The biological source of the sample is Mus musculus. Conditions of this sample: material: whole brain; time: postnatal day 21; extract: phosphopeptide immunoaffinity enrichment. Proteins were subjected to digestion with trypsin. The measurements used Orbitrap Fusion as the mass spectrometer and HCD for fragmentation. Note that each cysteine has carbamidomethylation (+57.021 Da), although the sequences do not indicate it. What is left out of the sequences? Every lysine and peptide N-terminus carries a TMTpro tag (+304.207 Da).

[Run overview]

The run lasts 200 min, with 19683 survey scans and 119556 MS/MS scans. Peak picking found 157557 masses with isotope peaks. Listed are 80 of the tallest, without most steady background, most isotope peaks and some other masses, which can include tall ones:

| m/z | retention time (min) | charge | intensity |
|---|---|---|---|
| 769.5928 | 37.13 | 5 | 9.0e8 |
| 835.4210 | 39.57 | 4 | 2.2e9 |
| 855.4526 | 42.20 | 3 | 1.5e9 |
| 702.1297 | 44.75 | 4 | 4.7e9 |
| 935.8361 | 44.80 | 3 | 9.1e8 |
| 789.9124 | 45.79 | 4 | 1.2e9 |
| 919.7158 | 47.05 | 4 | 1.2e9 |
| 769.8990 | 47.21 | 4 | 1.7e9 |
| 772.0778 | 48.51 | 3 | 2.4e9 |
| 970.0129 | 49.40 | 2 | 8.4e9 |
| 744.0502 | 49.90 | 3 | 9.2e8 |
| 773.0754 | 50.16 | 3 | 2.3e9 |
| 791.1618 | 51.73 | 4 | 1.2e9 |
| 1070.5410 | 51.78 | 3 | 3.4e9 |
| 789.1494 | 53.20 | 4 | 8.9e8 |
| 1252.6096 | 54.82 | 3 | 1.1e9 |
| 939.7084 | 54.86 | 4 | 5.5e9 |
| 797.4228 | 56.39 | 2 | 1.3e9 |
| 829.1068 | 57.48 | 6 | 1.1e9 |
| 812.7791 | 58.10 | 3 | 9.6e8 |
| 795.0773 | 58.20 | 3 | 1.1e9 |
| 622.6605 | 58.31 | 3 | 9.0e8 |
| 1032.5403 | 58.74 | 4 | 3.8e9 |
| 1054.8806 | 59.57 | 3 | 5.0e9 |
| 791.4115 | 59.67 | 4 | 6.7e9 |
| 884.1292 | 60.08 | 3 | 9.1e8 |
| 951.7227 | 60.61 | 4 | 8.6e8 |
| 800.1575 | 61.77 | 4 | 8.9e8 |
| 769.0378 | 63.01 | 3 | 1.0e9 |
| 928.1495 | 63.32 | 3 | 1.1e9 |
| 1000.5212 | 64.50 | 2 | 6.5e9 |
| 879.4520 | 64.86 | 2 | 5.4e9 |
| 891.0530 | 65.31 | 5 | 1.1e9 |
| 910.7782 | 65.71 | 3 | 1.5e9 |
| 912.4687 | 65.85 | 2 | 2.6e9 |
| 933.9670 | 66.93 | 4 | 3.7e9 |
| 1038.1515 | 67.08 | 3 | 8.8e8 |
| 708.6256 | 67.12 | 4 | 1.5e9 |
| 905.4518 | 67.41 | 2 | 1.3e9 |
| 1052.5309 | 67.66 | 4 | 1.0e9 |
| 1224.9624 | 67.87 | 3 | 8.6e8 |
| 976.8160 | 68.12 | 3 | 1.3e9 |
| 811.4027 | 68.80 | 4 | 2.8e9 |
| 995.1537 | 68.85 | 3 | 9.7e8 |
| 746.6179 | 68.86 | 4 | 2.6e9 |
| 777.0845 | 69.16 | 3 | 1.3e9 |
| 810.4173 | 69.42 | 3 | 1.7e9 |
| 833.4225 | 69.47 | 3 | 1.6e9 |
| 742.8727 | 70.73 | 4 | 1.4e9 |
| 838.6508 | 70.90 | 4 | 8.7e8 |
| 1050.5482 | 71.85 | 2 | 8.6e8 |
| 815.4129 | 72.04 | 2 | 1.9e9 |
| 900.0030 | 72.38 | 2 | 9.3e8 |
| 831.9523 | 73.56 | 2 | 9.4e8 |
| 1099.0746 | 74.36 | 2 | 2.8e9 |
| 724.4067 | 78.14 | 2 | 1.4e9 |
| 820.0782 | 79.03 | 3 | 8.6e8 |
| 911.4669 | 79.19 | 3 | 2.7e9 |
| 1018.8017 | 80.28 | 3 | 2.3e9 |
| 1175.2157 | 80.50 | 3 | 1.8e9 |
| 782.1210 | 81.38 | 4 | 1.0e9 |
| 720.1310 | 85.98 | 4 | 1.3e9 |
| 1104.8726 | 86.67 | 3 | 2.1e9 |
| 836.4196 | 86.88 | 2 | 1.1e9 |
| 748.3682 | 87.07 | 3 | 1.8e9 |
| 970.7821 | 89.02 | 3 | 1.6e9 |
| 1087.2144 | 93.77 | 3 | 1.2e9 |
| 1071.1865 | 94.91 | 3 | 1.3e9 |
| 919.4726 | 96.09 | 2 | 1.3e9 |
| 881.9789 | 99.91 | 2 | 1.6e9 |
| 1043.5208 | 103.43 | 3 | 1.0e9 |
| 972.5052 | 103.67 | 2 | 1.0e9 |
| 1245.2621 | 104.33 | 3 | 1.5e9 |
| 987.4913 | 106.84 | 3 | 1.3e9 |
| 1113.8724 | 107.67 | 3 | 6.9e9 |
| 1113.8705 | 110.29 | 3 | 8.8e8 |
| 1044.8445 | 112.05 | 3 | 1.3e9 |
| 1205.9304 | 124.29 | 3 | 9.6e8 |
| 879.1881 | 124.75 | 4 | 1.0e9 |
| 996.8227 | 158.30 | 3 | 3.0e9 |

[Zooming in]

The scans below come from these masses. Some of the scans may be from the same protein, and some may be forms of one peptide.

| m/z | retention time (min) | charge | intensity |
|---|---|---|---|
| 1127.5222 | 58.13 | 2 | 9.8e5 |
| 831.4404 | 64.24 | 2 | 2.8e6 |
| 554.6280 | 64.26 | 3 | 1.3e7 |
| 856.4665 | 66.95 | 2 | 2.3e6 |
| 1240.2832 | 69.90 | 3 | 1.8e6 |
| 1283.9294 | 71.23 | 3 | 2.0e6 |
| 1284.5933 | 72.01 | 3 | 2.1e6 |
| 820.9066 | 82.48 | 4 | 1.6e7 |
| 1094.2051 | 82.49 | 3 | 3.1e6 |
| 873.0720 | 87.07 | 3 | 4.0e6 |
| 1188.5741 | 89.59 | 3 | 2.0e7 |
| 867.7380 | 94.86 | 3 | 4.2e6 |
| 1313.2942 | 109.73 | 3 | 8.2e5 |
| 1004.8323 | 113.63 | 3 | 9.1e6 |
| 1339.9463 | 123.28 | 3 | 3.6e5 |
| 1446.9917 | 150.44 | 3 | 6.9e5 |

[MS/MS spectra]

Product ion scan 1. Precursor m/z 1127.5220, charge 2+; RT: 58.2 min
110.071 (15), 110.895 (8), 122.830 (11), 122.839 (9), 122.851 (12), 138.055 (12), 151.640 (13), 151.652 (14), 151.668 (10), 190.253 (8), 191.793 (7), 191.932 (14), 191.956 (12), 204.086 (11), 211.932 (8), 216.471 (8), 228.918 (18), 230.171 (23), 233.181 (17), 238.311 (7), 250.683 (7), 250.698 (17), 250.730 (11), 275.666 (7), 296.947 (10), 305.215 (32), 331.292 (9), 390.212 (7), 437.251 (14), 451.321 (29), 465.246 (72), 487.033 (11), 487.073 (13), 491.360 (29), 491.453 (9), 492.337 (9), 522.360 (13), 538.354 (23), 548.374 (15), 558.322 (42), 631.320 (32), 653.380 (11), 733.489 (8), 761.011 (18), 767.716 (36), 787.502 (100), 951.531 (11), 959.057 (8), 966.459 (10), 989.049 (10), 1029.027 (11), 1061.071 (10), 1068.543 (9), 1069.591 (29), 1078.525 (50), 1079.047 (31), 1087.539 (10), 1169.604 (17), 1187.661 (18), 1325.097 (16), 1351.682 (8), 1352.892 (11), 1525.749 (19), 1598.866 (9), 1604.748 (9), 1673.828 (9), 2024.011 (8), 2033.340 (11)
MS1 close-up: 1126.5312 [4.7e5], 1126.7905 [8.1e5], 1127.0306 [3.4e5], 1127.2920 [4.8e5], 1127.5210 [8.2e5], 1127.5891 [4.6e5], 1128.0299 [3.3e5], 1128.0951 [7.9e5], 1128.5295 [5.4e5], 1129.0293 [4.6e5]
Annotated peaks: y1 +K at 451.321, y2 +S at 538.354, y3 +D at 653.380, y8 at 1068.543, y9 +T at 1169.604, y12 +PMQ at 1525.749, b1 +C at 465.246, b3-H3PO4 at 631.320, a1 at 437.251, whole tag at 305.215
Match: CPS[Phospho]PMQTGAATDDSK
Confidence: 0.99
Source protein: ELAV-like protein 4 (Elavl4, Q61701)

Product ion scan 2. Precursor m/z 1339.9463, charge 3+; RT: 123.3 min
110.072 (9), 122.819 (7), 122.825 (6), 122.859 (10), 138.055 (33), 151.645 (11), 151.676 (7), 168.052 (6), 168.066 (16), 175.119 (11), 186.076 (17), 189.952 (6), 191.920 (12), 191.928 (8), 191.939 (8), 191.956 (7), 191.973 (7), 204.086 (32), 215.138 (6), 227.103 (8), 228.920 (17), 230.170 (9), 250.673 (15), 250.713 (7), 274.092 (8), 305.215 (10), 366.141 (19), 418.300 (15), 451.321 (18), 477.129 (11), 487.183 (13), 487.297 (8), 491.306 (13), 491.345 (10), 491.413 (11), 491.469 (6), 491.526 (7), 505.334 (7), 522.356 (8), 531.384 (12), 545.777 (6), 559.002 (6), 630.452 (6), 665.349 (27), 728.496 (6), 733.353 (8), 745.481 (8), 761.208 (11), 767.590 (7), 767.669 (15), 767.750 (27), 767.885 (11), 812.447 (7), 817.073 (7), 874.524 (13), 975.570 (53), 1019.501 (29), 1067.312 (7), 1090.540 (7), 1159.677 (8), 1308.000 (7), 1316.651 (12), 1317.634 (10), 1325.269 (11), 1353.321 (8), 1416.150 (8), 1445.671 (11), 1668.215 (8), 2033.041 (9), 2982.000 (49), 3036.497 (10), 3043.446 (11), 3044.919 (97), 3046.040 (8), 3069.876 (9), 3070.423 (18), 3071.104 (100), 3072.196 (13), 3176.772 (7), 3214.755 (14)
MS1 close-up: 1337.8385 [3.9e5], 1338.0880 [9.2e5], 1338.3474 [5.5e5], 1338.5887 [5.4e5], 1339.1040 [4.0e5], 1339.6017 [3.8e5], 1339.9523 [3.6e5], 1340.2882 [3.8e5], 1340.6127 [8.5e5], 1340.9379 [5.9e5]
Annotated peaks: none made
Match: no confident match

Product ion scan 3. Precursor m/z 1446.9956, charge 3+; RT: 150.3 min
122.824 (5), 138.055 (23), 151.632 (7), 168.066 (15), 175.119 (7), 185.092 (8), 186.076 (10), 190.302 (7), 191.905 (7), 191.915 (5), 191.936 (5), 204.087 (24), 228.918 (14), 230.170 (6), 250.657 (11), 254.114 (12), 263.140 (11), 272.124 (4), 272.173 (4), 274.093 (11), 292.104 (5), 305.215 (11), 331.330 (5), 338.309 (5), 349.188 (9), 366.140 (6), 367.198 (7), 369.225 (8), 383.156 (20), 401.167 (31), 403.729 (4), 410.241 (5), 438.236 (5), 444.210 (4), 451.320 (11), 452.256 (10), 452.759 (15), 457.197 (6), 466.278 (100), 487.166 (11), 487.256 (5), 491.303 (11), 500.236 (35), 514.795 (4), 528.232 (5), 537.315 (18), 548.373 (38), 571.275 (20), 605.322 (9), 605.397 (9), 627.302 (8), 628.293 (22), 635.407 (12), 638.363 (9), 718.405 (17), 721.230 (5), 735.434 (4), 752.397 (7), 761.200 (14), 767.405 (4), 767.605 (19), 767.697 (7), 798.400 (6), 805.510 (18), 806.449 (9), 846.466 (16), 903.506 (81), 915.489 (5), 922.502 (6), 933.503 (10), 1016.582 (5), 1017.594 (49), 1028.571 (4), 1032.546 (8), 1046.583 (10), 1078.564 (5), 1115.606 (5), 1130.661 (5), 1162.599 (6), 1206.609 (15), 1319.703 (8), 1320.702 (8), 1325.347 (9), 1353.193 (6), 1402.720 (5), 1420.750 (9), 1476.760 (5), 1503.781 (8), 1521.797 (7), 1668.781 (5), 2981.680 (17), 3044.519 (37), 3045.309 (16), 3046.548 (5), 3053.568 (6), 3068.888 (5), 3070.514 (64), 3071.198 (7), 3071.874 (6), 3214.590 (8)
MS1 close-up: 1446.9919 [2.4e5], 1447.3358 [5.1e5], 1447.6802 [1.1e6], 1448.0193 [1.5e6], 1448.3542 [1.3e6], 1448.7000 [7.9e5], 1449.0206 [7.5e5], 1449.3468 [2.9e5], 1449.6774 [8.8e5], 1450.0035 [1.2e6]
Annotated peaks: y1 +R at 175.119, y2 +P at 272.173, y3 +P at 369.225, y4 +P at 466.278, y5 +A at 537.315, y6 +T at 638.363, y8 +PA at 806.449, y8²⁺ at 403.729, y9 +P at 903.506, y9²⁺ at 452.256, y10 +E at 1032.546, b4 at 605.322, b5 +L at 718.405, b6 +Q at 846.466, b7 +S at 933.503, b8 +L at 1046.583, b9 +C at 1206.609, b10 +L at 1319.703, b11 +T at 1420.750, b12 +T at 1521.797, b7-H2O at 915.489, b8-H2O at 1028.571, b11-H2O at 1402.720, b12-H2O at 1503.781, b24-H2O at 3045.309, int(PPAT) at 367.198, int(PPATA) at 438.236, int(PTEE) at 457.197, int(PTEEA) at 528.232, int(PTEEAV) at 627.302, whole tag at 305.215, b10 iso1 at 1320.702
Match: GDGALQSLCLTTPTEEAVYCFYDS[Phospho]DEEPPATAPPPR
Confidence: 0.45
Other possibilities: GDGALQSLCLTTPTEEAVYCFY[Phospho]DSDEEPPATAPPPR, 0.20; GDGALQSLCLTT[Phospho]PTEEAVYCFYDSDEEPPATAPPPR, 0.15; GDGALQSLCLTTPTEEAVY[Phospho]CFYDSDEEPPATAPPPR, 0.10
The fragments leave the site open.
Source protein: Adenomatous polyposis coli protein 2 (Apc2, Q9Z1K7)

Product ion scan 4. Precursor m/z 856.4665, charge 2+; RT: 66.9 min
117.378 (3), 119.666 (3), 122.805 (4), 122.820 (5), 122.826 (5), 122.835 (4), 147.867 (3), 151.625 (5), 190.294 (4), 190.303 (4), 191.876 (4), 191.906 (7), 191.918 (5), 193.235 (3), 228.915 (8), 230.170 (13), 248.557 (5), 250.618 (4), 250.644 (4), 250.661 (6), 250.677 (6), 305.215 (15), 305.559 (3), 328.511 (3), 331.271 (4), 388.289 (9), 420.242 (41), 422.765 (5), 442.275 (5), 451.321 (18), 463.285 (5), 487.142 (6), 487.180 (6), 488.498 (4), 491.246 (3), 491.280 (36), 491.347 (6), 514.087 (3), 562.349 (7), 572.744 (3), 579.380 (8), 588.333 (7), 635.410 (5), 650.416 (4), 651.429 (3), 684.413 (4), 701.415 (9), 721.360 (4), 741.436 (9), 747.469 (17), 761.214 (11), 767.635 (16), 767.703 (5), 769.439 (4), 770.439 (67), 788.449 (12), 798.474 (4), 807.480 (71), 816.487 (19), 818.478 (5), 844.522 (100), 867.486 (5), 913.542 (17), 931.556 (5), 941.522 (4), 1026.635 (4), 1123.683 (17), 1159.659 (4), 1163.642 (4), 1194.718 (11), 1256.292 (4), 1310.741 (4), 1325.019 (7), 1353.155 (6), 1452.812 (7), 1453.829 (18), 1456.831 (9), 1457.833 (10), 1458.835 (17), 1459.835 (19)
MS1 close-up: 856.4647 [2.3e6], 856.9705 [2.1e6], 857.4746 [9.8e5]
Annotated peaks: y1 +K at 451.321, y2 +Q at 579.380, y3 +A at 650.416, y4 +P at 747.469, y5 +P at 844.522, y5²⁺ at 422.765, b1 +D at 420.242, b2 +A at 491.280, b3 +P at 588.333, b4 +I at 701.415, y2-NH3 at 562.349, y6-H3PO4 at 913.542, y7-H3PO4 at 1026.635, y8-H3PO4 at 1123.683, y9-H3PO4 at 1194.718, b5-H3PO4 at 770.439, b6-H3PO4 at 867.486, b9-H3PO4 at 1163.642, a2 at 463.285, precursor-H3PO4²⁺ at 807.480, whole tag at 305.215
Match: DAPIS[Phospho]PPAQK
Confidence: 0.99
Source protein: Rho GTPase-activating protein 25 (Arhgap25, Q8BYW1)

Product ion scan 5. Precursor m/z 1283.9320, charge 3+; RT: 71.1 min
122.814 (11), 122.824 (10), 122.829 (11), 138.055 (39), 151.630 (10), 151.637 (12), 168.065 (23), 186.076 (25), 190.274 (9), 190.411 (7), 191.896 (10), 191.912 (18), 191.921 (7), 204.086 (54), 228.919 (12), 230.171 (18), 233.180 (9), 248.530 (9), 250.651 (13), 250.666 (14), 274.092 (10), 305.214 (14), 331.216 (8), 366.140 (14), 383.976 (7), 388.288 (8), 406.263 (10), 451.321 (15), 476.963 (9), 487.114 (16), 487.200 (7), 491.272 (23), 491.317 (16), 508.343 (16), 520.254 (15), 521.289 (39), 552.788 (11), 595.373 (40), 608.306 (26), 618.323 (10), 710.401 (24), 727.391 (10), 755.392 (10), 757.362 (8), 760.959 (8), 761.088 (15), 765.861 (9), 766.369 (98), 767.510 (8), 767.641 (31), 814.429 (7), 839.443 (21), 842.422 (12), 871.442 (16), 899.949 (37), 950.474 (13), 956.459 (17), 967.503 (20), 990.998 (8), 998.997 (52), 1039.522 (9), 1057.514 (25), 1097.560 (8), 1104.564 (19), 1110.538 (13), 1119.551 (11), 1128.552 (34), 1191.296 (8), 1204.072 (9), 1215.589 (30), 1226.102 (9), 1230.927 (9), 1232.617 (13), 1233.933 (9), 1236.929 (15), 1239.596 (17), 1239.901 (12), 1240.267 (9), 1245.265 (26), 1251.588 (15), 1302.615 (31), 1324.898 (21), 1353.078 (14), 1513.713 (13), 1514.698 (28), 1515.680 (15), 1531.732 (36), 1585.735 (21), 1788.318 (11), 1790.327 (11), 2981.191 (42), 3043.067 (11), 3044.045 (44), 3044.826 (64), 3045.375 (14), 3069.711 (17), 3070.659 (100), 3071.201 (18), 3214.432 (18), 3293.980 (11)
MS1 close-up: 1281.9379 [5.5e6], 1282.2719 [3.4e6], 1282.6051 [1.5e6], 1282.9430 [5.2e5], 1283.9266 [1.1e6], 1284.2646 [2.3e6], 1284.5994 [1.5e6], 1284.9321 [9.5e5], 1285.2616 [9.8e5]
Annotated peaks: y1 +K at 451.321, y2 +G at 508.343, y3 +S at 595.373, y4 +D at 710.401, y5 +E at 839.443, y6 +Q at 967.503, y7 +H at 1104.564, y7²⁺ at 552.788, y8 +Q at 1232.617, y11 +PSD at 1531.732, y11²⁺ at 766.369, y13²⁺ +PL at 871.442, y14²⁺ +G at 899.949, y15²⁺ +T at 950.474, y16²⁺ +P at 998.997, b1 +T at 406.263, b2 +D at 521.289, b4 +SF at 755.392, b5 +S at 842.422, b6 +N at 956.459, b7 +T at 1057.514, b8 +A at 1128.552, b9 +S at 1215.589, b10 +S at 1302.615, b12 +PD at 1514.698, b13 +A at 1585.735, y2-NH3 at 491.317, y8-NH3²⁺ at 608.306, y11-H2O at 1513.713, y11-H2O²⁺ at 757.362, y19-H3PO4²⁺ at 1119.551, b8-H2O at 1110.538, a4 at 727.391, a5 at 814.429, whole tag at 305.214
Match: TDSFSNTASSPDATS[Phospho]PTGPLPSDQHQEDSGK
Confidence: 0.95
Source protein: Rho GTPase-activating protein 25 (Arhgap25, Q8BYW1)

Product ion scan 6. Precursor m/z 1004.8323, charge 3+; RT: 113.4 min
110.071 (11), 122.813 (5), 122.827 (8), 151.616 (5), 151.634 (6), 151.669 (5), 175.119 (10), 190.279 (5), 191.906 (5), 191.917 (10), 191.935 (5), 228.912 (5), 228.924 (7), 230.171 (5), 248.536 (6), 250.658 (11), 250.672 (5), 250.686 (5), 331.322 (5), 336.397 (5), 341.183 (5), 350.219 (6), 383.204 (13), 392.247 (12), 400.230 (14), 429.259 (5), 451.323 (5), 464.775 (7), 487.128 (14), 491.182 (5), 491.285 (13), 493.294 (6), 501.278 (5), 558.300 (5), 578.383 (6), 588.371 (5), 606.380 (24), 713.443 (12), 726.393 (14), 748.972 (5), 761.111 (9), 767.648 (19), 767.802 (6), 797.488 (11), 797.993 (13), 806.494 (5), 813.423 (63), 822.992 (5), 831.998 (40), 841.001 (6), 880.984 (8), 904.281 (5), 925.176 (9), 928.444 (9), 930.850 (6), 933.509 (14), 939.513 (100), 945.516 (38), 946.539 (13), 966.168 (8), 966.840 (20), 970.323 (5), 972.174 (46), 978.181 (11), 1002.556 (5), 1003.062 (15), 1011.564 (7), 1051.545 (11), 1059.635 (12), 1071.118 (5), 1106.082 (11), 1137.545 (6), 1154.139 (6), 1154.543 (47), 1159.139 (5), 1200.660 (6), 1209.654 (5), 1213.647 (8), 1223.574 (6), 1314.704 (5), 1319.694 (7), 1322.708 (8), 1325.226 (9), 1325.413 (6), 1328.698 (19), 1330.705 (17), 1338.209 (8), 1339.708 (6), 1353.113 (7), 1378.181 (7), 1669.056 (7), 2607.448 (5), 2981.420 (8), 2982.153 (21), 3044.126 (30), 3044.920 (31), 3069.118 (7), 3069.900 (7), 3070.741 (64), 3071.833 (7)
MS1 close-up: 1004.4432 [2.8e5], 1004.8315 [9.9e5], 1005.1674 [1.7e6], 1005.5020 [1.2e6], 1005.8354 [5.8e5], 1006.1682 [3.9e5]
Annotated peaks: y1 +R at 175.119, y3 +PQ at 400.230, y4 +T at 501.278, y5 +G at 558.300, y7 +PA at 726.393, y8 +S at 813.423, y9 +D at 928.444, y11 +PE at 1154.543, b1 +S at 392.247, b2 +T at 493.294, b3 +L at 606.380, b8 at 1059.635, b11²⁺ +PLR at 713.443, y3-NH3 at 383.204, y12-H3PO4 at 1223.574, b3-H2O at 588.371, b13-H3PO4²⁺ at 797.488, b14-H3PO4²⁺ at 880.984, b17-H3PO4²⁺ at 1051.545, a3 at 578.383, precursor-H3PO4³⁺ at 972.174, int(PATA) at 341.183, b13-H3PO4²⁺ iso1 at 797.993
Match: STLPATALPLRVS[Phospho]S[Phospho]PEDSPAGTPQR
Confidence: 0.99
Source protein: Adenomatous polyposis coli protein 2 (Apc2, Q9Z1K7)

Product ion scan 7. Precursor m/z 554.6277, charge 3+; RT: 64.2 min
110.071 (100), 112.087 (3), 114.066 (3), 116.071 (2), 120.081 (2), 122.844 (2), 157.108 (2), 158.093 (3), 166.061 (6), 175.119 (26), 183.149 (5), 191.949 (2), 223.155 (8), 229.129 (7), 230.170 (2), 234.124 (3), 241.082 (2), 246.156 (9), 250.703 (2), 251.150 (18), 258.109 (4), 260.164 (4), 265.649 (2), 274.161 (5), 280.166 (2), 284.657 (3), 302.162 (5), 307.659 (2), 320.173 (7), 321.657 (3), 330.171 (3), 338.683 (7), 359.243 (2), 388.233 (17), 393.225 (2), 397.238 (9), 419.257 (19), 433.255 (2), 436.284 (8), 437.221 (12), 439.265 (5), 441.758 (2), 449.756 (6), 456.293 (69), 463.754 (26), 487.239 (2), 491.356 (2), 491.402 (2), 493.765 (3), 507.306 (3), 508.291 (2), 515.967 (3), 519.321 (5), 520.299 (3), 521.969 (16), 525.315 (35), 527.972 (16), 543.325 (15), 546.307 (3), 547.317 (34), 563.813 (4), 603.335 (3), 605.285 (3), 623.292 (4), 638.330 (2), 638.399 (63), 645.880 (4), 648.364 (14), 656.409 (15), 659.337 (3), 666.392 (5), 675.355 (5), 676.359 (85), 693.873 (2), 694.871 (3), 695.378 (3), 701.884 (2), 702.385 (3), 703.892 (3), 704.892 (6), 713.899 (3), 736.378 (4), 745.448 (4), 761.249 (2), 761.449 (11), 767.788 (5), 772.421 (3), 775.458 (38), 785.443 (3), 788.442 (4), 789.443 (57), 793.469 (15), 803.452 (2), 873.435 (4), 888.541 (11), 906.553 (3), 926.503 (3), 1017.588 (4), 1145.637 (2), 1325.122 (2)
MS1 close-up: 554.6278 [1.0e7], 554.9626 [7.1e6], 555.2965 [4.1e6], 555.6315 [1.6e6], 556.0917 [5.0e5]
Annotated peaks: y1 +R at 175.119, y2 +A at 246.156, y3 +I at 359.243, y4 +P at 456.293, y5 +S[Phospho] at 623.292, y6 +L at 736.378, y7 +H at 873.435, y7²⁺ at 437.221, y8²⁺ +I at 493.765, b1 +N at 419.257, b2 +Q at 547.317, b3 +E at 676.359, b4 +I at 789.443, b5 +H at 926.503, b5²⁺ at 463.754, b6²⁺ +L at 520.299, y1-H2O at 157.108, y1-NH3 at 158.093, y2-NH3 at 229.129, y4-NH3 at 439.265, y5-H3PO4 at 525.315, y5-H2O at 605.285, y6-H3PO4 at 638.399, y7-H3PO4 at 775.458, y7-H3PO4²⁺ at 388.233, y8-H3PO4 at 888.541, y9-H3PO4 at 1017.588, y10-H3PO4 at 1145.637, b3-NH3 at 659.337, b4-NH3 at 772.421, b8-H3PO4²⁺ at 603.335, a2 at 519.321, a3 at 648.364, a4 at 761.449, precursor-H3PO4³⁺ at 521.969, int(IH-CO) at 223.155, int(IH) at 251.150, int(QE) at 258.109, Imm-H at 110.071, Imm-R-NH3 at 112.087
Match: NQEIHLS[Phospho]PIAR
Confidence: 0.99
Source protein: Receptor-type tyrosine-protein phosphatase R (Ptprr, Q62132)

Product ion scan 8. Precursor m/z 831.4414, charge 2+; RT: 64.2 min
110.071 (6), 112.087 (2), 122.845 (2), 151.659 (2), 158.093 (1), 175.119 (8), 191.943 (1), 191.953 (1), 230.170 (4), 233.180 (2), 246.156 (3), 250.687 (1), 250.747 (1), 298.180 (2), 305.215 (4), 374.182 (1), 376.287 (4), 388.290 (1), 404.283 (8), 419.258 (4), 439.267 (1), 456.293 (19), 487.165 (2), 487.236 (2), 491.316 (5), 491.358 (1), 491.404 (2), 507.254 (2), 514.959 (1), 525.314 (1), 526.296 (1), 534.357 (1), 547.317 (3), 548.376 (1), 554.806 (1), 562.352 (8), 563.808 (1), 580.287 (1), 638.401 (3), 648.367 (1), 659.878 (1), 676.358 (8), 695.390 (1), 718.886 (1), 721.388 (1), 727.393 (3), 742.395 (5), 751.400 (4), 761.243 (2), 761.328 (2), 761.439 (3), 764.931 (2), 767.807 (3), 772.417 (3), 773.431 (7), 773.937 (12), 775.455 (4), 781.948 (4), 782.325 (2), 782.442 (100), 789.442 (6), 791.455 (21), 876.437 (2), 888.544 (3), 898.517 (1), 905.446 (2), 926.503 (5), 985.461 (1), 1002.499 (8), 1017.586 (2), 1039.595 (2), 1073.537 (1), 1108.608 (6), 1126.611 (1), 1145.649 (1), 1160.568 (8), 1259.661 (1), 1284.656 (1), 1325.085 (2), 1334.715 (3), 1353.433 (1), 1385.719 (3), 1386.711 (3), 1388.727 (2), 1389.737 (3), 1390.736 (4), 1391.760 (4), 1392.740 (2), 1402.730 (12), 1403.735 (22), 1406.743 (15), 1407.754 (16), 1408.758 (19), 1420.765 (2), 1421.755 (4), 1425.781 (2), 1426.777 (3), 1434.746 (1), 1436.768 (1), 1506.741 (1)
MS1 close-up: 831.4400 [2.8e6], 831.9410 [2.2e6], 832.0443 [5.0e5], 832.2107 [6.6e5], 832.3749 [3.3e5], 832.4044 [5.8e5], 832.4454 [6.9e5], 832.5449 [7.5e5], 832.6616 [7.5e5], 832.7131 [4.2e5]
Same neutral mass as scan 7, at another charge and at about the same time. Recurring here: that scan's b1, b2, b3, b4, b5, y1, y2 and y4.
Annotated peaks: y1 +R at 175.119, y2 +A at 246.156, y4 +PI at 456.293, b1 +N at 419.258, b2 +Q at 547.317, b3 +E at 676.358, b4 +I at 789.442, b5 +H at 926.503, b6 +L at 1039.595, y1-NH3 at 158.093, y4-NH3 at 439.267, y5-H3PO4 at 525.314, y6-H3PO4 at 638.401, y7-H3PO4 at 775.455, y8-H3PO4 at 888.544, y9-H3PO4 at 1017.586, y10-H3PO4 at 1145.649, b4-NH3 at 772.417, b7-H3PO4 at 1108.608, b7-H3PO4²⁺ at 554.806, b9-H3PO4²⁺ at 659.878, b10-H3PO4²⁺ at 695.390, a3 at 648.367, Imm-H at 110.071, Imm-R-NH3 at 112.087, whole tag at 305.215
Match: NQEIHLS[Phospho]PIAR
Confidence: 0.99
Source protein: Receptor-type tyrosine-protein phosphatase R (Ptprr, Q62132)

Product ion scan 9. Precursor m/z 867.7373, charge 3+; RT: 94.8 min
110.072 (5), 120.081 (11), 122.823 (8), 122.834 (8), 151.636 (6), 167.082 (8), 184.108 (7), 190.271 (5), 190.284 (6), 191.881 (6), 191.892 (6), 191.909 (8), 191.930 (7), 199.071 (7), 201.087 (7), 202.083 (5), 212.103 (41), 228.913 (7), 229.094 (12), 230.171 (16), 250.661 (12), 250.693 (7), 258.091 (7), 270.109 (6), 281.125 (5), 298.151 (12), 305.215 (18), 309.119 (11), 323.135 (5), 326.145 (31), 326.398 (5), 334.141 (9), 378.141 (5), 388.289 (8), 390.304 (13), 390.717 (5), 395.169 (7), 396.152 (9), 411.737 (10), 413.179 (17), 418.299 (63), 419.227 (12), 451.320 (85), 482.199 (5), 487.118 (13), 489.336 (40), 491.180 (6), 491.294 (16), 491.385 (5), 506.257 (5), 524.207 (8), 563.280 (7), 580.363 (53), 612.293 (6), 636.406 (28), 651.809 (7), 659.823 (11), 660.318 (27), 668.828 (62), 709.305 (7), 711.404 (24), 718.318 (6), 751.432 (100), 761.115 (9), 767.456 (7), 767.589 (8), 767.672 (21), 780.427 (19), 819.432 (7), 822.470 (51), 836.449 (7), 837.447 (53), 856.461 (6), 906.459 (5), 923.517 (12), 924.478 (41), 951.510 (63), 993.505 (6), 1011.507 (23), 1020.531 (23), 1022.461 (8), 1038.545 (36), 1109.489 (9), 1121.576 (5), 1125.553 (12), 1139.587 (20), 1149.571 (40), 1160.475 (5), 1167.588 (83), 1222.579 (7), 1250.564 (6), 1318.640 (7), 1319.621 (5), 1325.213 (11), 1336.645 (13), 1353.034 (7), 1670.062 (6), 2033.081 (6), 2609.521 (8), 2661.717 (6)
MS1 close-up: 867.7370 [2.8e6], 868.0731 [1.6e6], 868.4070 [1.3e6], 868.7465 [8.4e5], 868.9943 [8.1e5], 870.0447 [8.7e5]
Annotated peaks: y1 +K at 451.320, y2 +E at 580.363, y3 +M at 711.404, y6 +SGS[Phospho] at 1022.461, y7 +S at 1109.489, b1 +I at 418.299, b2 +A at 489.336, b3 +F at 636.406, b4 +D at 751.432, b5 +A at 822.470, b6 +E at 951.510, b7 +S at 1038.545, b8 +E at 1167.588, y4-H3PO4 at 780.427, y4-H3PO4²⁺ at 390.717, y5-H3PO4 at 837.447, y5-H3PO4²⁺ at 419.227, y6-H3PO4 at 924.478, y7-H3PO4 at 1011.507, y7-H3PO4²⁺ at 506.257, y8-H3PO4 at 1125.553, y8-H3PO4²⁺ at 563.280, y10-H3PO4 at 1336.645, y10-H3PO4²⁺ at 668.828, y10-NH3²⁺ at 709.305, b7-H2O at 1020.531, b8-H2O at 1149.571, a1 at 390.304, a6 at 923.517, a8 at 1139.587, int(PN-CO) at 184.108, int(AE) at 201.087, int(NS) at 202.083, int(PN) at 212.103, int(NN) at 229.094, int(PNN) at 326.145, int(AFD) at 334.141, int(PNNS) at 413.179, Imm-F at 120.081, whole tag at 305.215
Match: IAFDAESEPNNSSGS[Phospho]MEK
Confidence: 0.99
Source protein: Engulfment and cell motility protein 1 (Elmo1, Q8BPU7)

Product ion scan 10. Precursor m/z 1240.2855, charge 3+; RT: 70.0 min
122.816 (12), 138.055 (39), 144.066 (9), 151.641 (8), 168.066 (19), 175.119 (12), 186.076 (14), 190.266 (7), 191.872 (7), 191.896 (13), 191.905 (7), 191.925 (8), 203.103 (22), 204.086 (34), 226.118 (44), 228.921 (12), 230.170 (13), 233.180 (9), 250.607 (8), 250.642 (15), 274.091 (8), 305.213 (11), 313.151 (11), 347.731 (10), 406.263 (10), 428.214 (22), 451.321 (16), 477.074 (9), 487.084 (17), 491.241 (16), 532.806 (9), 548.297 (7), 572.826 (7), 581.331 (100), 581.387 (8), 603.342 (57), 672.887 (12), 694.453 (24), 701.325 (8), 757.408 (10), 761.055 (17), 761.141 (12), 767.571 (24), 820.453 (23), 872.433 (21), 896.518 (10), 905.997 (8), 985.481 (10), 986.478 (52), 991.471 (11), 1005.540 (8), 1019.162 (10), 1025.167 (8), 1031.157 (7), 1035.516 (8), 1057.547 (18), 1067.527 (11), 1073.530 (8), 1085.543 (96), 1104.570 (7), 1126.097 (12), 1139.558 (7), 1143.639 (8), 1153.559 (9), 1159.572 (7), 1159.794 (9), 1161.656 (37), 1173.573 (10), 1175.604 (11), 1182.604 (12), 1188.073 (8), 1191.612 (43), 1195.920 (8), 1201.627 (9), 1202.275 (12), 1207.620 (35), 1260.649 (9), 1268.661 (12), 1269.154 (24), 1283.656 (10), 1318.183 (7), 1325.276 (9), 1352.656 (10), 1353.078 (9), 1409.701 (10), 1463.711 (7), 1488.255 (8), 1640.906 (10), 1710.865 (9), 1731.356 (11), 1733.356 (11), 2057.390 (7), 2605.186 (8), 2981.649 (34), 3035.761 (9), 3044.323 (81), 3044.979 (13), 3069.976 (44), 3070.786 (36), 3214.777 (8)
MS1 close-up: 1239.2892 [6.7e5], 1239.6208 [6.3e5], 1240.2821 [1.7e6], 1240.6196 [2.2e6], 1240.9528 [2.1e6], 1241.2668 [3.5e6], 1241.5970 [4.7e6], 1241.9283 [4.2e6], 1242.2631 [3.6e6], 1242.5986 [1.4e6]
Annotated peaks: y1 +R at 175.119, y3 +SK at 694.453, y3²⁺ at 347.731, y5 +SD at 896.518, y7²⁺ +PA at 532.806, y8 +P at 1161.656, y8²⁺ at 581.331, b1 +T at 406.263, b4 +STY at 757.408, b5 +D at 872.433, b6 +N at 986.478, b7 +V at 1085.543, b8 +P at 1182.604, b9 +T at 1283.656, y8-H2O at 1143.639, y14-H3PO4²⁺ at 820.453, y16-H3PO4²⁺ at 905.997, y20-H3PO4²⁺ at 1126.097, y23-H3PO4²⁺ at 1268.661, y24-H3PO4²⁺ at 1318.183, b7-H2O at 1067.527, b10-H2O at 1352.656, a7 at 1057.547, precursor-H3PO4³⁺ at 1207.620, int(PAG) at 226.118, int(SPQ) at 313.151, whole tag at 305.213, y23-H3PO4²⁺ iso1 at 1269.154
Match: TSTYDNVPTSPQSQGNPAGALS[Phospho]PPASDSKR
Confidence: 0.98
Source protein: Rho GTPase-activating protein 25 (Arhgap25, Q8BYW1)

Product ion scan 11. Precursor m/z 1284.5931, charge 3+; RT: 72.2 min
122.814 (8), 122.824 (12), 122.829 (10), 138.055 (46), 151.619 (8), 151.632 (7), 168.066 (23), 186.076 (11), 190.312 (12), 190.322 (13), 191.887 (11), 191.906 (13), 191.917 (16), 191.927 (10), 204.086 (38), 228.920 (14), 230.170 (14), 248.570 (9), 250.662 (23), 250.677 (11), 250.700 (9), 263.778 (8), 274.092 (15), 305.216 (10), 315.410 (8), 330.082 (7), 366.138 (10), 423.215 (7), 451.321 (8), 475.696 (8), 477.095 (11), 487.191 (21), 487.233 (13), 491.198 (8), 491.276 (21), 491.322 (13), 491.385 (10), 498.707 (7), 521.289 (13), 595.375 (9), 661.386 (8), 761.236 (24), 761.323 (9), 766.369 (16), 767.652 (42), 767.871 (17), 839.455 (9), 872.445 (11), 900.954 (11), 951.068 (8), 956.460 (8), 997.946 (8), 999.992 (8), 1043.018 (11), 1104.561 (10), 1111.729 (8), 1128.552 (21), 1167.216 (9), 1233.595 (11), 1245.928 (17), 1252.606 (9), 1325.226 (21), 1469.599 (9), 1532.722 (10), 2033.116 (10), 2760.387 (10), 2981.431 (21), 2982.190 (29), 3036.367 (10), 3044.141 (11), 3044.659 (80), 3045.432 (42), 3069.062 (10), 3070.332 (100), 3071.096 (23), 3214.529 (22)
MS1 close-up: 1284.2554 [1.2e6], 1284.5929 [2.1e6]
Annotated peaks: y1 +K at 451.321, y3 +SG at 595.375, y7 at 1104.561, y11²⁺ at 766.369, b2 +TD at 521.289, b6 at 956.460, b8 +TA at 1128.552, whole tag at 305.216
Match: TDSFSNTASS[Phospho]PDATSPTGPLPSDQHQEDSGK as its M+2 isotope
Confidence: 0.40
Other possibilities: TDSFSNTASSPDATS[Phospho]PTGPLPSDQHQEDSGK as its M+2 isotope, 0.20; TDSFSNTAS[Phospho]SPDATSPTGPLPSDQHQEDSGK as its M+2 isotope, 0.05; TDSFSNTAS[Phospho]SPDATSPTGPLPSDQ[Deamidated]HQEDSGK as its M+1 isotope, 0.05
Source protein: Rho GTPase-activating protein 25 (Arhgap25, Q8BYW1), if the peptide is right

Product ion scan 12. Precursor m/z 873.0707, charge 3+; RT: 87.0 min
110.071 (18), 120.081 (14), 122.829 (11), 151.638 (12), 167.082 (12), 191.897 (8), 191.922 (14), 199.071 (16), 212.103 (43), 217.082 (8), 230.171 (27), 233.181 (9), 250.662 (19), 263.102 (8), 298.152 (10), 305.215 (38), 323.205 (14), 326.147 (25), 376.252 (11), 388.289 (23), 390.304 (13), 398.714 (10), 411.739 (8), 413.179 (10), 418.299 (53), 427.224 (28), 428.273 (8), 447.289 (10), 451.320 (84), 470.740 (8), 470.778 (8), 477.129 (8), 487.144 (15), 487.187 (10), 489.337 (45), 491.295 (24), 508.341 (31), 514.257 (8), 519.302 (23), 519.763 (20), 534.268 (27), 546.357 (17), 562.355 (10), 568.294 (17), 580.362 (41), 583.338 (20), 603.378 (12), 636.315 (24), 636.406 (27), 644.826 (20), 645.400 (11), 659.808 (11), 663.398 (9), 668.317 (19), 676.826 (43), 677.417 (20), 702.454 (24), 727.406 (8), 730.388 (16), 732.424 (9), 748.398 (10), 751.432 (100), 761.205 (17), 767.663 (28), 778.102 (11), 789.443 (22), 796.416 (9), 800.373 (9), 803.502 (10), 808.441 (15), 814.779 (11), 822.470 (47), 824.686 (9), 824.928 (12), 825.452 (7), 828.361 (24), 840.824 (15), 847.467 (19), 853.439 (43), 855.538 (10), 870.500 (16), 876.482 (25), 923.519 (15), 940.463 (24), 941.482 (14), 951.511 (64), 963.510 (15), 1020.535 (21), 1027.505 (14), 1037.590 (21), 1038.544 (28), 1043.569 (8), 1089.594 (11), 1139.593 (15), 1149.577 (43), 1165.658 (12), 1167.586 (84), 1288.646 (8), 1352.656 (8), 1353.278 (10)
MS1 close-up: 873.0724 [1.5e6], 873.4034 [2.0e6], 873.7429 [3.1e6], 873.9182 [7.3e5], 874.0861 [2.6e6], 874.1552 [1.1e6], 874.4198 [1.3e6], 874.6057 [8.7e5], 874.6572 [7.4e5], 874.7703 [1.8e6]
Against scan 9, the neutral mass is about 16.00 Da heavier. Recurring here: scan 9's b3, b4, b5, b6, b7, b8, y1 and y2. Shifted by that mass: scan 9's y3 to 727.406.
Annotated peaks: y1 +K at 451.320, y2 +E at 580.362, y3 +M[Oxidation] at 727.406, b1 +I at 418.299, b2 +A at 489.337, b3 +F at 636.406, b4 +D at 751.432, b5 +A at 822.470, b6 +E at 951.511, b7 +S at 1038.544, b8 +E at 1167.586, y2-H2O at 562.355, y3-CH4SO at 663.398, y4-H3PO4 at 796.416, y4-H3PO4²⁺ at 398.714, y5-H3PO4 at 853.439, y5-H3PO4²⁺ at 427.224, y6-H3PO4²⁺ at 470.740, y7-H3PO4 at 1027.505, y7-H3PO4²⁺ at 514.257, y10-H3PO4 at 1352.656, y10-H3PO4²⁺ at 676.826, b7-H2O at 1020.535, b8-H2O at 1149.577, a1 at 390.304, a6 at 923.519, a8 at 1139.593, int(ES-H2O) at 199.071, int(PN) at 212.103, int(ES) at 217.082, int(FD) at 263.102, int(PNN) at 326.147, int(PNNS) at 413.179, Imm-F at 120.081, whole tag at 305.215
Match: IAFDAESEPNNSSGS[Phospho]M[Oxidation]EK
Confidence: 0.99
Source protein: Engulfment and cell motility protein 1 (Elmo1, Q8BPU7)

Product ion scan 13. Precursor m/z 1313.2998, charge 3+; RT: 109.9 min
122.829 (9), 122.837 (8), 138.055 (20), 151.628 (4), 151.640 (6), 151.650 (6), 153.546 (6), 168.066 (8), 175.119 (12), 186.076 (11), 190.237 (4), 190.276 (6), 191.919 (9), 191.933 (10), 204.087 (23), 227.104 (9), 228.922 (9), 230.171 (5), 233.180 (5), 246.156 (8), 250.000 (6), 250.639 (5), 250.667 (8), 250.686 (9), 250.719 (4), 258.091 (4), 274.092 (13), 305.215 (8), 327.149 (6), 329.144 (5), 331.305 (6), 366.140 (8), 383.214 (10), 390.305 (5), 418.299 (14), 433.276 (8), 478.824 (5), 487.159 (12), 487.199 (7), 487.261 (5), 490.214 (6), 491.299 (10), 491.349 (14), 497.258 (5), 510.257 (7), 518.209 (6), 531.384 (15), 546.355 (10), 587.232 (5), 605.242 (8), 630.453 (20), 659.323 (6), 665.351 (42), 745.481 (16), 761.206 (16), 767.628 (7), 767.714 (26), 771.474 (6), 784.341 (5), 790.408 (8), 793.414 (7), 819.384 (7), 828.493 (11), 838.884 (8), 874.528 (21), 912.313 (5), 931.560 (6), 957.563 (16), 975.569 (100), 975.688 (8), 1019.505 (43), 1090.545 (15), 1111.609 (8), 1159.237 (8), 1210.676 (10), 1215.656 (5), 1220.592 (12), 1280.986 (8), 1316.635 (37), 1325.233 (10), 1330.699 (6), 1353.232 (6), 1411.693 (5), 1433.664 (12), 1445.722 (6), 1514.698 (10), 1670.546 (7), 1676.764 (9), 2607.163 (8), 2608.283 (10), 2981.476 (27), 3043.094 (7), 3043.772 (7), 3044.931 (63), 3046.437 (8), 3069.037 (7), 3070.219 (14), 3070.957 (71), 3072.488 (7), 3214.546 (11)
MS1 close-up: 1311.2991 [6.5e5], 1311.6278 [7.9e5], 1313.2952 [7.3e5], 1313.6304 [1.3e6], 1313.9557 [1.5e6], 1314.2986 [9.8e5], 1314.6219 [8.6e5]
Annotated peaks: y1 +R at 175.119, y2 +A at 246.156, y3 +H at 383.214, y4 +N at 497.258, y6 +PA at 665.351, y7 +Q at 793.414, y9 +PE at 1019.505, y9²⁺ at 510.257, y10 +A at 1090.545, y12 +PE at 1316.635, b1 +L at 418.299, b2 +I at 531.384, b3 +V at 630.453, b4 +D at 745.481, b5 +E at 874.528, b6 +T at 975.569, y14-H3PO4 at 1514.698, b6-H2O at 957.563, a1 at 390.305, int(PPCY) at 518.209, int(PPCYS) at 605.242, whole tag at 305.215
Match: LIVDETPPCYSLTSSASSLS[Phospho]EPEAPEQPANHAR
Confidence: 0.40
Other possibilities: LIVDETPPCYSLTS[Phospho]SASSLSEPEAPEQPANHAR, 0.10; LIVDETPPCYSLTSSAS[Phospho]SLSEPEAPEQPANHAR, 0.10; LIVDETPPCYSLTSS[Phospho]ASSLSEPEAPEQPANHAR, 0.10
The fragments leave the site open.
Source protein: Adenomatous polyposis coli protein 2 (Apc2, Q9Z1K7), if the peptide is right

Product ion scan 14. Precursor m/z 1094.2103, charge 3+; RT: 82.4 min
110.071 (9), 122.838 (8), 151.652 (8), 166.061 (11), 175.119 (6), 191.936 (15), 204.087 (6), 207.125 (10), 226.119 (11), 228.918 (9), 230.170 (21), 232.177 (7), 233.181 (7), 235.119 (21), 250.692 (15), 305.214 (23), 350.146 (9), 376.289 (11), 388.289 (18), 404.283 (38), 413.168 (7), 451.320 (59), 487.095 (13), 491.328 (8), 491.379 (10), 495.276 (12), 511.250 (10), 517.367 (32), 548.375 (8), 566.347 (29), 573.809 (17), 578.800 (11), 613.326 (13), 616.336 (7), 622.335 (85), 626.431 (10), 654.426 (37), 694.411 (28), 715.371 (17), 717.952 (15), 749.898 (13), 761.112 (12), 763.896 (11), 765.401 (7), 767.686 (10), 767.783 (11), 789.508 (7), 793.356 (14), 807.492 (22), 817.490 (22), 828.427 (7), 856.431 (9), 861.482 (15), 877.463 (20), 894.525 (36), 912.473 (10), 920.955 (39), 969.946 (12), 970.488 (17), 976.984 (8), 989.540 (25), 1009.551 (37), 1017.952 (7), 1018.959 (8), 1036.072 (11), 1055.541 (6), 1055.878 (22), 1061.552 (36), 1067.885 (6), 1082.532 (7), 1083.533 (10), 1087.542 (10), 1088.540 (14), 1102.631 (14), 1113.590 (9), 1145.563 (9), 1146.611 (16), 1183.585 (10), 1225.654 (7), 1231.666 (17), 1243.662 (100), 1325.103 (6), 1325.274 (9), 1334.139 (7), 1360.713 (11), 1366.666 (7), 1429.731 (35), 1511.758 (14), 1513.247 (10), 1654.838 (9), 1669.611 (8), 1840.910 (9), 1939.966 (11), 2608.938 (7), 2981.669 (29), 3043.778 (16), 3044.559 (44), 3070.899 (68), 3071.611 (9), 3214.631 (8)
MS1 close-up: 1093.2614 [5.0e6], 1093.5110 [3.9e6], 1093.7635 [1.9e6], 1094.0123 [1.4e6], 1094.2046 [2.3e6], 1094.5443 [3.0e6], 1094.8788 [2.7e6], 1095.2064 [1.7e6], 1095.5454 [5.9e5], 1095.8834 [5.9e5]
Annotated peaks: y1 +K at 451.320, y2 +D at 566.347, y3 +Q at 694.411, y4 +L at 807.492, y5 +S at 894.525, y6 +D at 1009.551, y7 +H at 1146.611, y7²⁺ at 573.809, y8 +P at 1243.662, y8²⁺ at 622.335, y13²⁺ at 877.463, b1 +V at 404.283, b2 +L at 517.367, b3 +H at 654.426, b4 +Y at 817.490, b6 +GD at 989.540, b6²⁺ at 495.276, b7 +L at 1102.631, b8 +E at 1231.666, b8²⁺ at 616.336, b9 +E at 1360.713, b14²⁺ at 969.946, y8-H2O at 1225.654, y8-H2O²⁺ at 613.326, y11-NH3 at 1511.758, y19-H3PO4²⁺ at 1183.585, b10-H3PO4 at 1429.731, b10-H3PO4²⁺ at 715.371, b11-H3PO4²⁺ at 763.896, b12-H3PO4 at 1654.838, b13-H3PO4²⁺ at 856.431, b14-H3PO4 at 1840.910, b14-H3PO4²⁺ at 920.955, b15-H3PO4 at 1939.966, b15-H3PO4²⁺ at 970.488, b17-H3PO4²⁺ at 1087.542, b22-H3PO4²⁺ at 1366.666, a1 at 376.289, a3 at 626.431, precursor-H3PO4³⁺ at 1061.552, precursor-NH3³⁺ at 1088.540, int(PH-CO) at 207.125, int(PQ) at 226.119, int(PH) at 235.119, int(PHD) at 350.146, int(PQGEV) at 511.250, Imm-H at 110.071, whole tag at 305.214
Match: VLHYGDLEES[Phospho]PQGEVPHDSLQDK
Confidence: 0.99
Source protein: Engulfment and cell motility protein 1 (Elmo1, Q8BPU7)

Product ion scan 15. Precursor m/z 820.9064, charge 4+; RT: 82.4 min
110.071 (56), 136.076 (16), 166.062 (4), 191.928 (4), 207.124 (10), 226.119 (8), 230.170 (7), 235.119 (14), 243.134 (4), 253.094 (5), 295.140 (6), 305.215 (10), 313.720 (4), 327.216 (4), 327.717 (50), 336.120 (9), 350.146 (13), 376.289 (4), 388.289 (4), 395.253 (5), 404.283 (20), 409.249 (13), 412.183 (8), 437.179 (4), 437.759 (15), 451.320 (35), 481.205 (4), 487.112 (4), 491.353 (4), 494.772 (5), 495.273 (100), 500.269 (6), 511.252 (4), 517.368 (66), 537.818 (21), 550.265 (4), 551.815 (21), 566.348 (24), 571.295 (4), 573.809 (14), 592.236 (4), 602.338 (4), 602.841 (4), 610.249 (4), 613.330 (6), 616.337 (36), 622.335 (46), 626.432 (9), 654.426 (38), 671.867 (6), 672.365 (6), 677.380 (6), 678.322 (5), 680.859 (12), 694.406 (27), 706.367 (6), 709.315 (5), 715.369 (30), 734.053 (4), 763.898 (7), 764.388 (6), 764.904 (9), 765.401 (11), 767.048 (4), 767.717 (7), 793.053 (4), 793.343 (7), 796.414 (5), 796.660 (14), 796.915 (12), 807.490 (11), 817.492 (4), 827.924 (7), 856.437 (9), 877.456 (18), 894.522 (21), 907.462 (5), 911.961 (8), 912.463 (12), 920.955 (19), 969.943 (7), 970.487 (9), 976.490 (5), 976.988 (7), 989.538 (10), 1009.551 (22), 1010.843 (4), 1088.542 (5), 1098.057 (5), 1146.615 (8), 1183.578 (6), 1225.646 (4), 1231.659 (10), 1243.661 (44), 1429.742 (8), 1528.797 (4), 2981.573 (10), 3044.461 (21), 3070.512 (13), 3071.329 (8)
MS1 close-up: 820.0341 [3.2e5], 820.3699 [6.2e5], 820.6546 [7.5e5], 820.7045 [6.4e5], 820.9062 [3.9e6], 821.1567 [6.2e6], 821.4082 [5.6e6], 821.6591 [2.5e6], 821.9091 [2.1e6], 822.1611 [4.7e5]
The same neutral mass as scan 14, at another charge and at about the same time. Recurring here: that scan's y4, y5, y6, y7, y7²⁺, y8, y8²⁺ and y13²⁺.
Annotated peaks: y1 +K at 451.320, y2 +D at 566.348, y3 +Q at 694.406, y4 +L at 807.490, y5 +S at 894.522, y6 +D at 1009.551, y7 +H at 1146.615, y7²⁺ at 573.809, y8 +P at 1243.661, y8²⁺ at 622.335, y9²⁺ +V at 671.867, y11 +GE at 1528.797, y11²⁺ at 764.904, y13²⁺ +PQ at 877.456, b1 +V at 404.283, b2 +L at 517.368, b3 +H at 654.426, b3²⁺ at 327.717, b4 +Y at 817.492, b4²⁺ at 409.249, b5²⁺ +G at 437.759, b6 +D at 989.538, b6²⁺ at 495.273, b7²⁺ +L at 551.815, b8 +E at 1231.659, b8²⁺ at 616.337, b9²⁺ +E at 680.859, b14²⁺ at 969.943, y3-NH3 at 677.380, y8-H2O at 1225.646, y8-H2O²⁺ at 613.330, y14-H3PO4²⁺ at 911.961, y15-H3PO4²⁺ at 976.490, y19-H3PO4²⁺ at 1183.578, b10-H3PO4 at 1429.742, b10-H3PO4²⁺ at 715.369, b11-H3PO4²⁺ at 763.898, b12-H3PO4²⁺ at 827.924, b13-H3PO4²⁺ at 856.437, b14-H3PO4²⁺ at 920.955, b15-H3PO4²⁺ at 970.487, a1 at 376.289, a3 at 626.432, precursor-H3PO4⁴⁺ at 796.414, int(PH-CO) at 207.124, int(PQ) at 226.119, int(PH) at 235.119, int(LE) at 243.134, int(HD) at 253.094, int(YGD) at 336.120, int(PHD) at 350.146, int(PQGE) at 412.183, int(PHDS) at 437.179, int(PQGEV) at 511.252, int(PHDSL) at 550.265, int(PHDSLQ) at 678.322, Imm-H at 110.071, Imm-Y at 136.076, whole tag at 305.215, y9²⁺ iso1 at 672.365, y11²⁺ iso1 at 765.401, precursor-H3PO4⁴⁺ iso1 at 796.660, precursor-H3PO4⁴⁺ iso2 at 796.915, y14-H3PO4²⁺ iso1 at 912.463, y15-H3PO4²⁺ iso1 at 976.988
Match: VLHYGDLEES[Phospho]PQGEVPHDSLQDK
Confidence: 0.99
Source protein: Engulfment and cell motility protein 1 (Elmo1, Q8BPU7)

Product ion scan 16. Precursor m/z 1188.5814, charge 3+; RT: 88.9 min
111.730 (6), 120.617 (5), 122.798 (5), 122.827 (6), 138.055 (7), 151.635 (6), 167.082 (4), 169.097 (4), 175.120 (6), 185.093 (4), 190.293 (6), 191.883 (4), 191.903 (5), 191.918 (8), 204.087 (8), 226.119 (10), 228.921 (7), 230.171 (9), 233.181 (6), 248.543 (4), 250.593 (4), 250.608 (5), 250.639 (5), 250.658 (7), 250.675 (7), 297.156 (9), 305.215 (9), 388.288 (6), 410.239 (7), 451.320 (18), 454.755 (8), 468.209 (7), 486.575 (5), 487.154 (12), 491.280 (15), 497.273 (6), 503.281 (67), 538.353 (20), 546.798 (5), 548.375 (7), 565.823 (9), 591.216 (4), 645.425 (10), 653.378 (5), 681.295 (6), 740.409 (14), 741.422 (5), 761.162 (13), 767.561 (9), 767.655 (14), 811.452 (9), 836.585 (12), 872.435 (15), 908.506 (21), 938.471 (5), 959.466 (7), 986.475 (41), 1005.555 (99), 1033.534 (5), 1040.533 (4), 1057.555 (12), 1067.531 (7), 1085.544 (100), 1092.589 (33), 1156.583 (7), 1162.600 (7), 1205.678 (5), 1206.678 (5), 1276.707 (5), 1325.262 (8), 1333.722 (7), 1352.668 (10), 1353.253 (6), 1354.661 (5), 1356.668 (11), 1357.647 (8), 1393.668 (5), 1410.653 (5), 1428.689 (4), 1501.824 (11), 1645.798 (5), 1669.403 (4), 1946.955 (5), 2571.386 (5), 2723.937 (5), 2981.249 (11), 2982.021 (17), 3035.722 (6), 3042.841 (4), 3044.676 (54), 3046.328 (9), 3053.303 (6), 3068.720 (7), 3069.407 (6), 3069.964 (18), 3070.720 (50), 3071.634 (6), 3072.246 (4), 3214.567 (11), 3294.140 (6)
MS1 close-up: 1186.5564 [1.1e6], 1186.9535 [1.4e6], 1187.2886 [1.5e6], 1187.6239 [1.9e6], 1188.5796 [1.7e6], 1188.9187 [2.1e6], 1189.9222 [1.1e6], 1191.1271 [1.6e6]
Annotated peaks: y1 +K at 451.320, y2 +S at 538.353, y3 +D at 653.378, y4 +S at 740.409, y5 +A at 811.452, y6 +P at 908.506, y6²⁺ at 454.755, y7 +P at 1005.555, y7²⁺ at 503.281, y8 +S at 1092.589, y8²⁺ at 546.798, y9 +L at 1205.678, y10 +A at 1276.707, y11 +G at 1333.722, y13 +PA at 1501.824, b5 at 872.435, b6 +N at 986.475, b7 +V at 1085.544, b7-H2O at 1067.531, b10-H3PO4 at 1352.668, a7 at 1057.555, int(SP-H2O) at 167.082, int(PA) at 169.097, int(SP) at 185.093, int(PQ) at 226.119, int(PAGA) at 297.156, int(PAGAL) at 410.239, int(PPASD) at 468.209, int(PAGALS) at 497.273, int(PTS[Phospho]PQ) at 591.216, whole tag at 305.215, y9 iso1 at 1206.678
Match: TSTYDNVPTS[Phospho]PQSQGNPAGALSPPASDSK as its M+1 isotope
Confidence: 0.75
Other possibilities: TSTYDNVPT[Phospho]SPQSQGNPAGALSPPASDSK as its M+1 isotope, 0.10; TSTYDNVPTSPQS[Phospho]QGNPAGALSPPASDSK as its M+1 isotope, 0.05
The fragments leave the site open.
Source protein: Rho GTPase-activating protein 25 (Arhgap25, Q8BYW1)

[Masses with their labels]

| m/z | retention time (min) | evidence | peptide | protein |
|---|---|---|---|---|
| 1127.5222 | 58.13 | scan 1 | CPS[Phospho]PMQTGAATDDSK | Elavl4 |
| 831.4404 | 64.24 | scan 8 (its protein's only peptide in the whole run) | NQEIHLS[Phospho]PIAR | Ptprr (rests on one peptide) |
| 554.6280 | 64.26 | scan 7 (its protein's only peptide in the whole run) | NQEIHLS[Phospho]PIAR | Ptprr (rests on one peptide) |
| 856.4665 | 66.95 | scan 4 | DAPIS[Phospho]PPAQK | Arhgap25 |
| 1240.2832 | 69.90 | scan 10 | TSTYDNVPTSPQSQGNPAGALS[Phospho]PPASDSKR | Arhgap25 |
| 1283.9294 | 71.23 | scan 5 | TDSFSNTASSPDATS[Phospho]PTGPLPSDQHQEDSGK | Arhgap25 |
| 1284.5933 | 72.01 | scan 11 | TDSFSNTASS[Phospho]PDATSPTGPLPSDQHQEDSGK as its M+2 isotope (only a guess) | Arhgap25, if the peptide is right |
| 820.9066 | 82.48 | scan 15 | VLHYGDLEES[Phospho]PQGEVPHDSLQDK | Elmo1 |
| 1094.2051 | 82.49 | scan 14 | VLHYGDLEES[Phospho]PQGEVPHDSLQDK | Elmo1 |
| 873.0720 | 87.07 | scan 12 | IAFDAESEPNNSSGS[Phospho]M[Oxidation]EK | Elmo1 |
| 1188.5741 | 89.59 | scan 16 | TSTYDNVPTS[Phospho]PQSQGNPAGALSPPASDSK as its M+1 isotope (site uncertain) | Arhgap25 |
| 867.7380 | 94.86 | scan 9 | IAFDAESEPNNSSGS[Phospho]MEK | Elmo1 |
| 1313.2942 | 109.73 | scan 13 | LIVDETPPCYSLTSSASSLS[Phospho]EPEAPEQPANHAR (only a guess) | Apc2, if the peptide is right |
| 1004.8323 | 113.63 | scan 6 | STLPATALPLRVS[Phospho]S[Phospho]PEDSPAGTPQR | Apc2 |
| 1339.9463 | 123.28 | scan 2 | unlabelled | - |
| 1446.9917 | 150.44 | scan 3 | GDGALQSLCLTTPTEEAVYCFYDS[Phospho]DEEPPATAPPPR (site uncertain) | Apc2 |

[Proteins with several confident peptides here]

- Scans 3 and 6: 2 peptides of Adenomatous polyposis coli protein 2 (Apc2, Q9Z1K7). These scans cover residues 1473-1508 and 2130-2154 of its 2274 residues. Scan 13 may belong here too.
- Scans 4, 5, 10 and 16: 4 peptides of Rho GTPase-activating protein 25 (Arhgap25, Q8BYW1). These scans cover residues 359-368, 394-424 and 500-529 of its 648 residues. Scan 11 may belong here too.
- Scans 9, 12, 14 and 15: 2 peptides of Engulfment and cell motility protein 1 (Elmo1, Q8BPU7). These scans cover residues 330-347 and 585-607 of its 727 residues.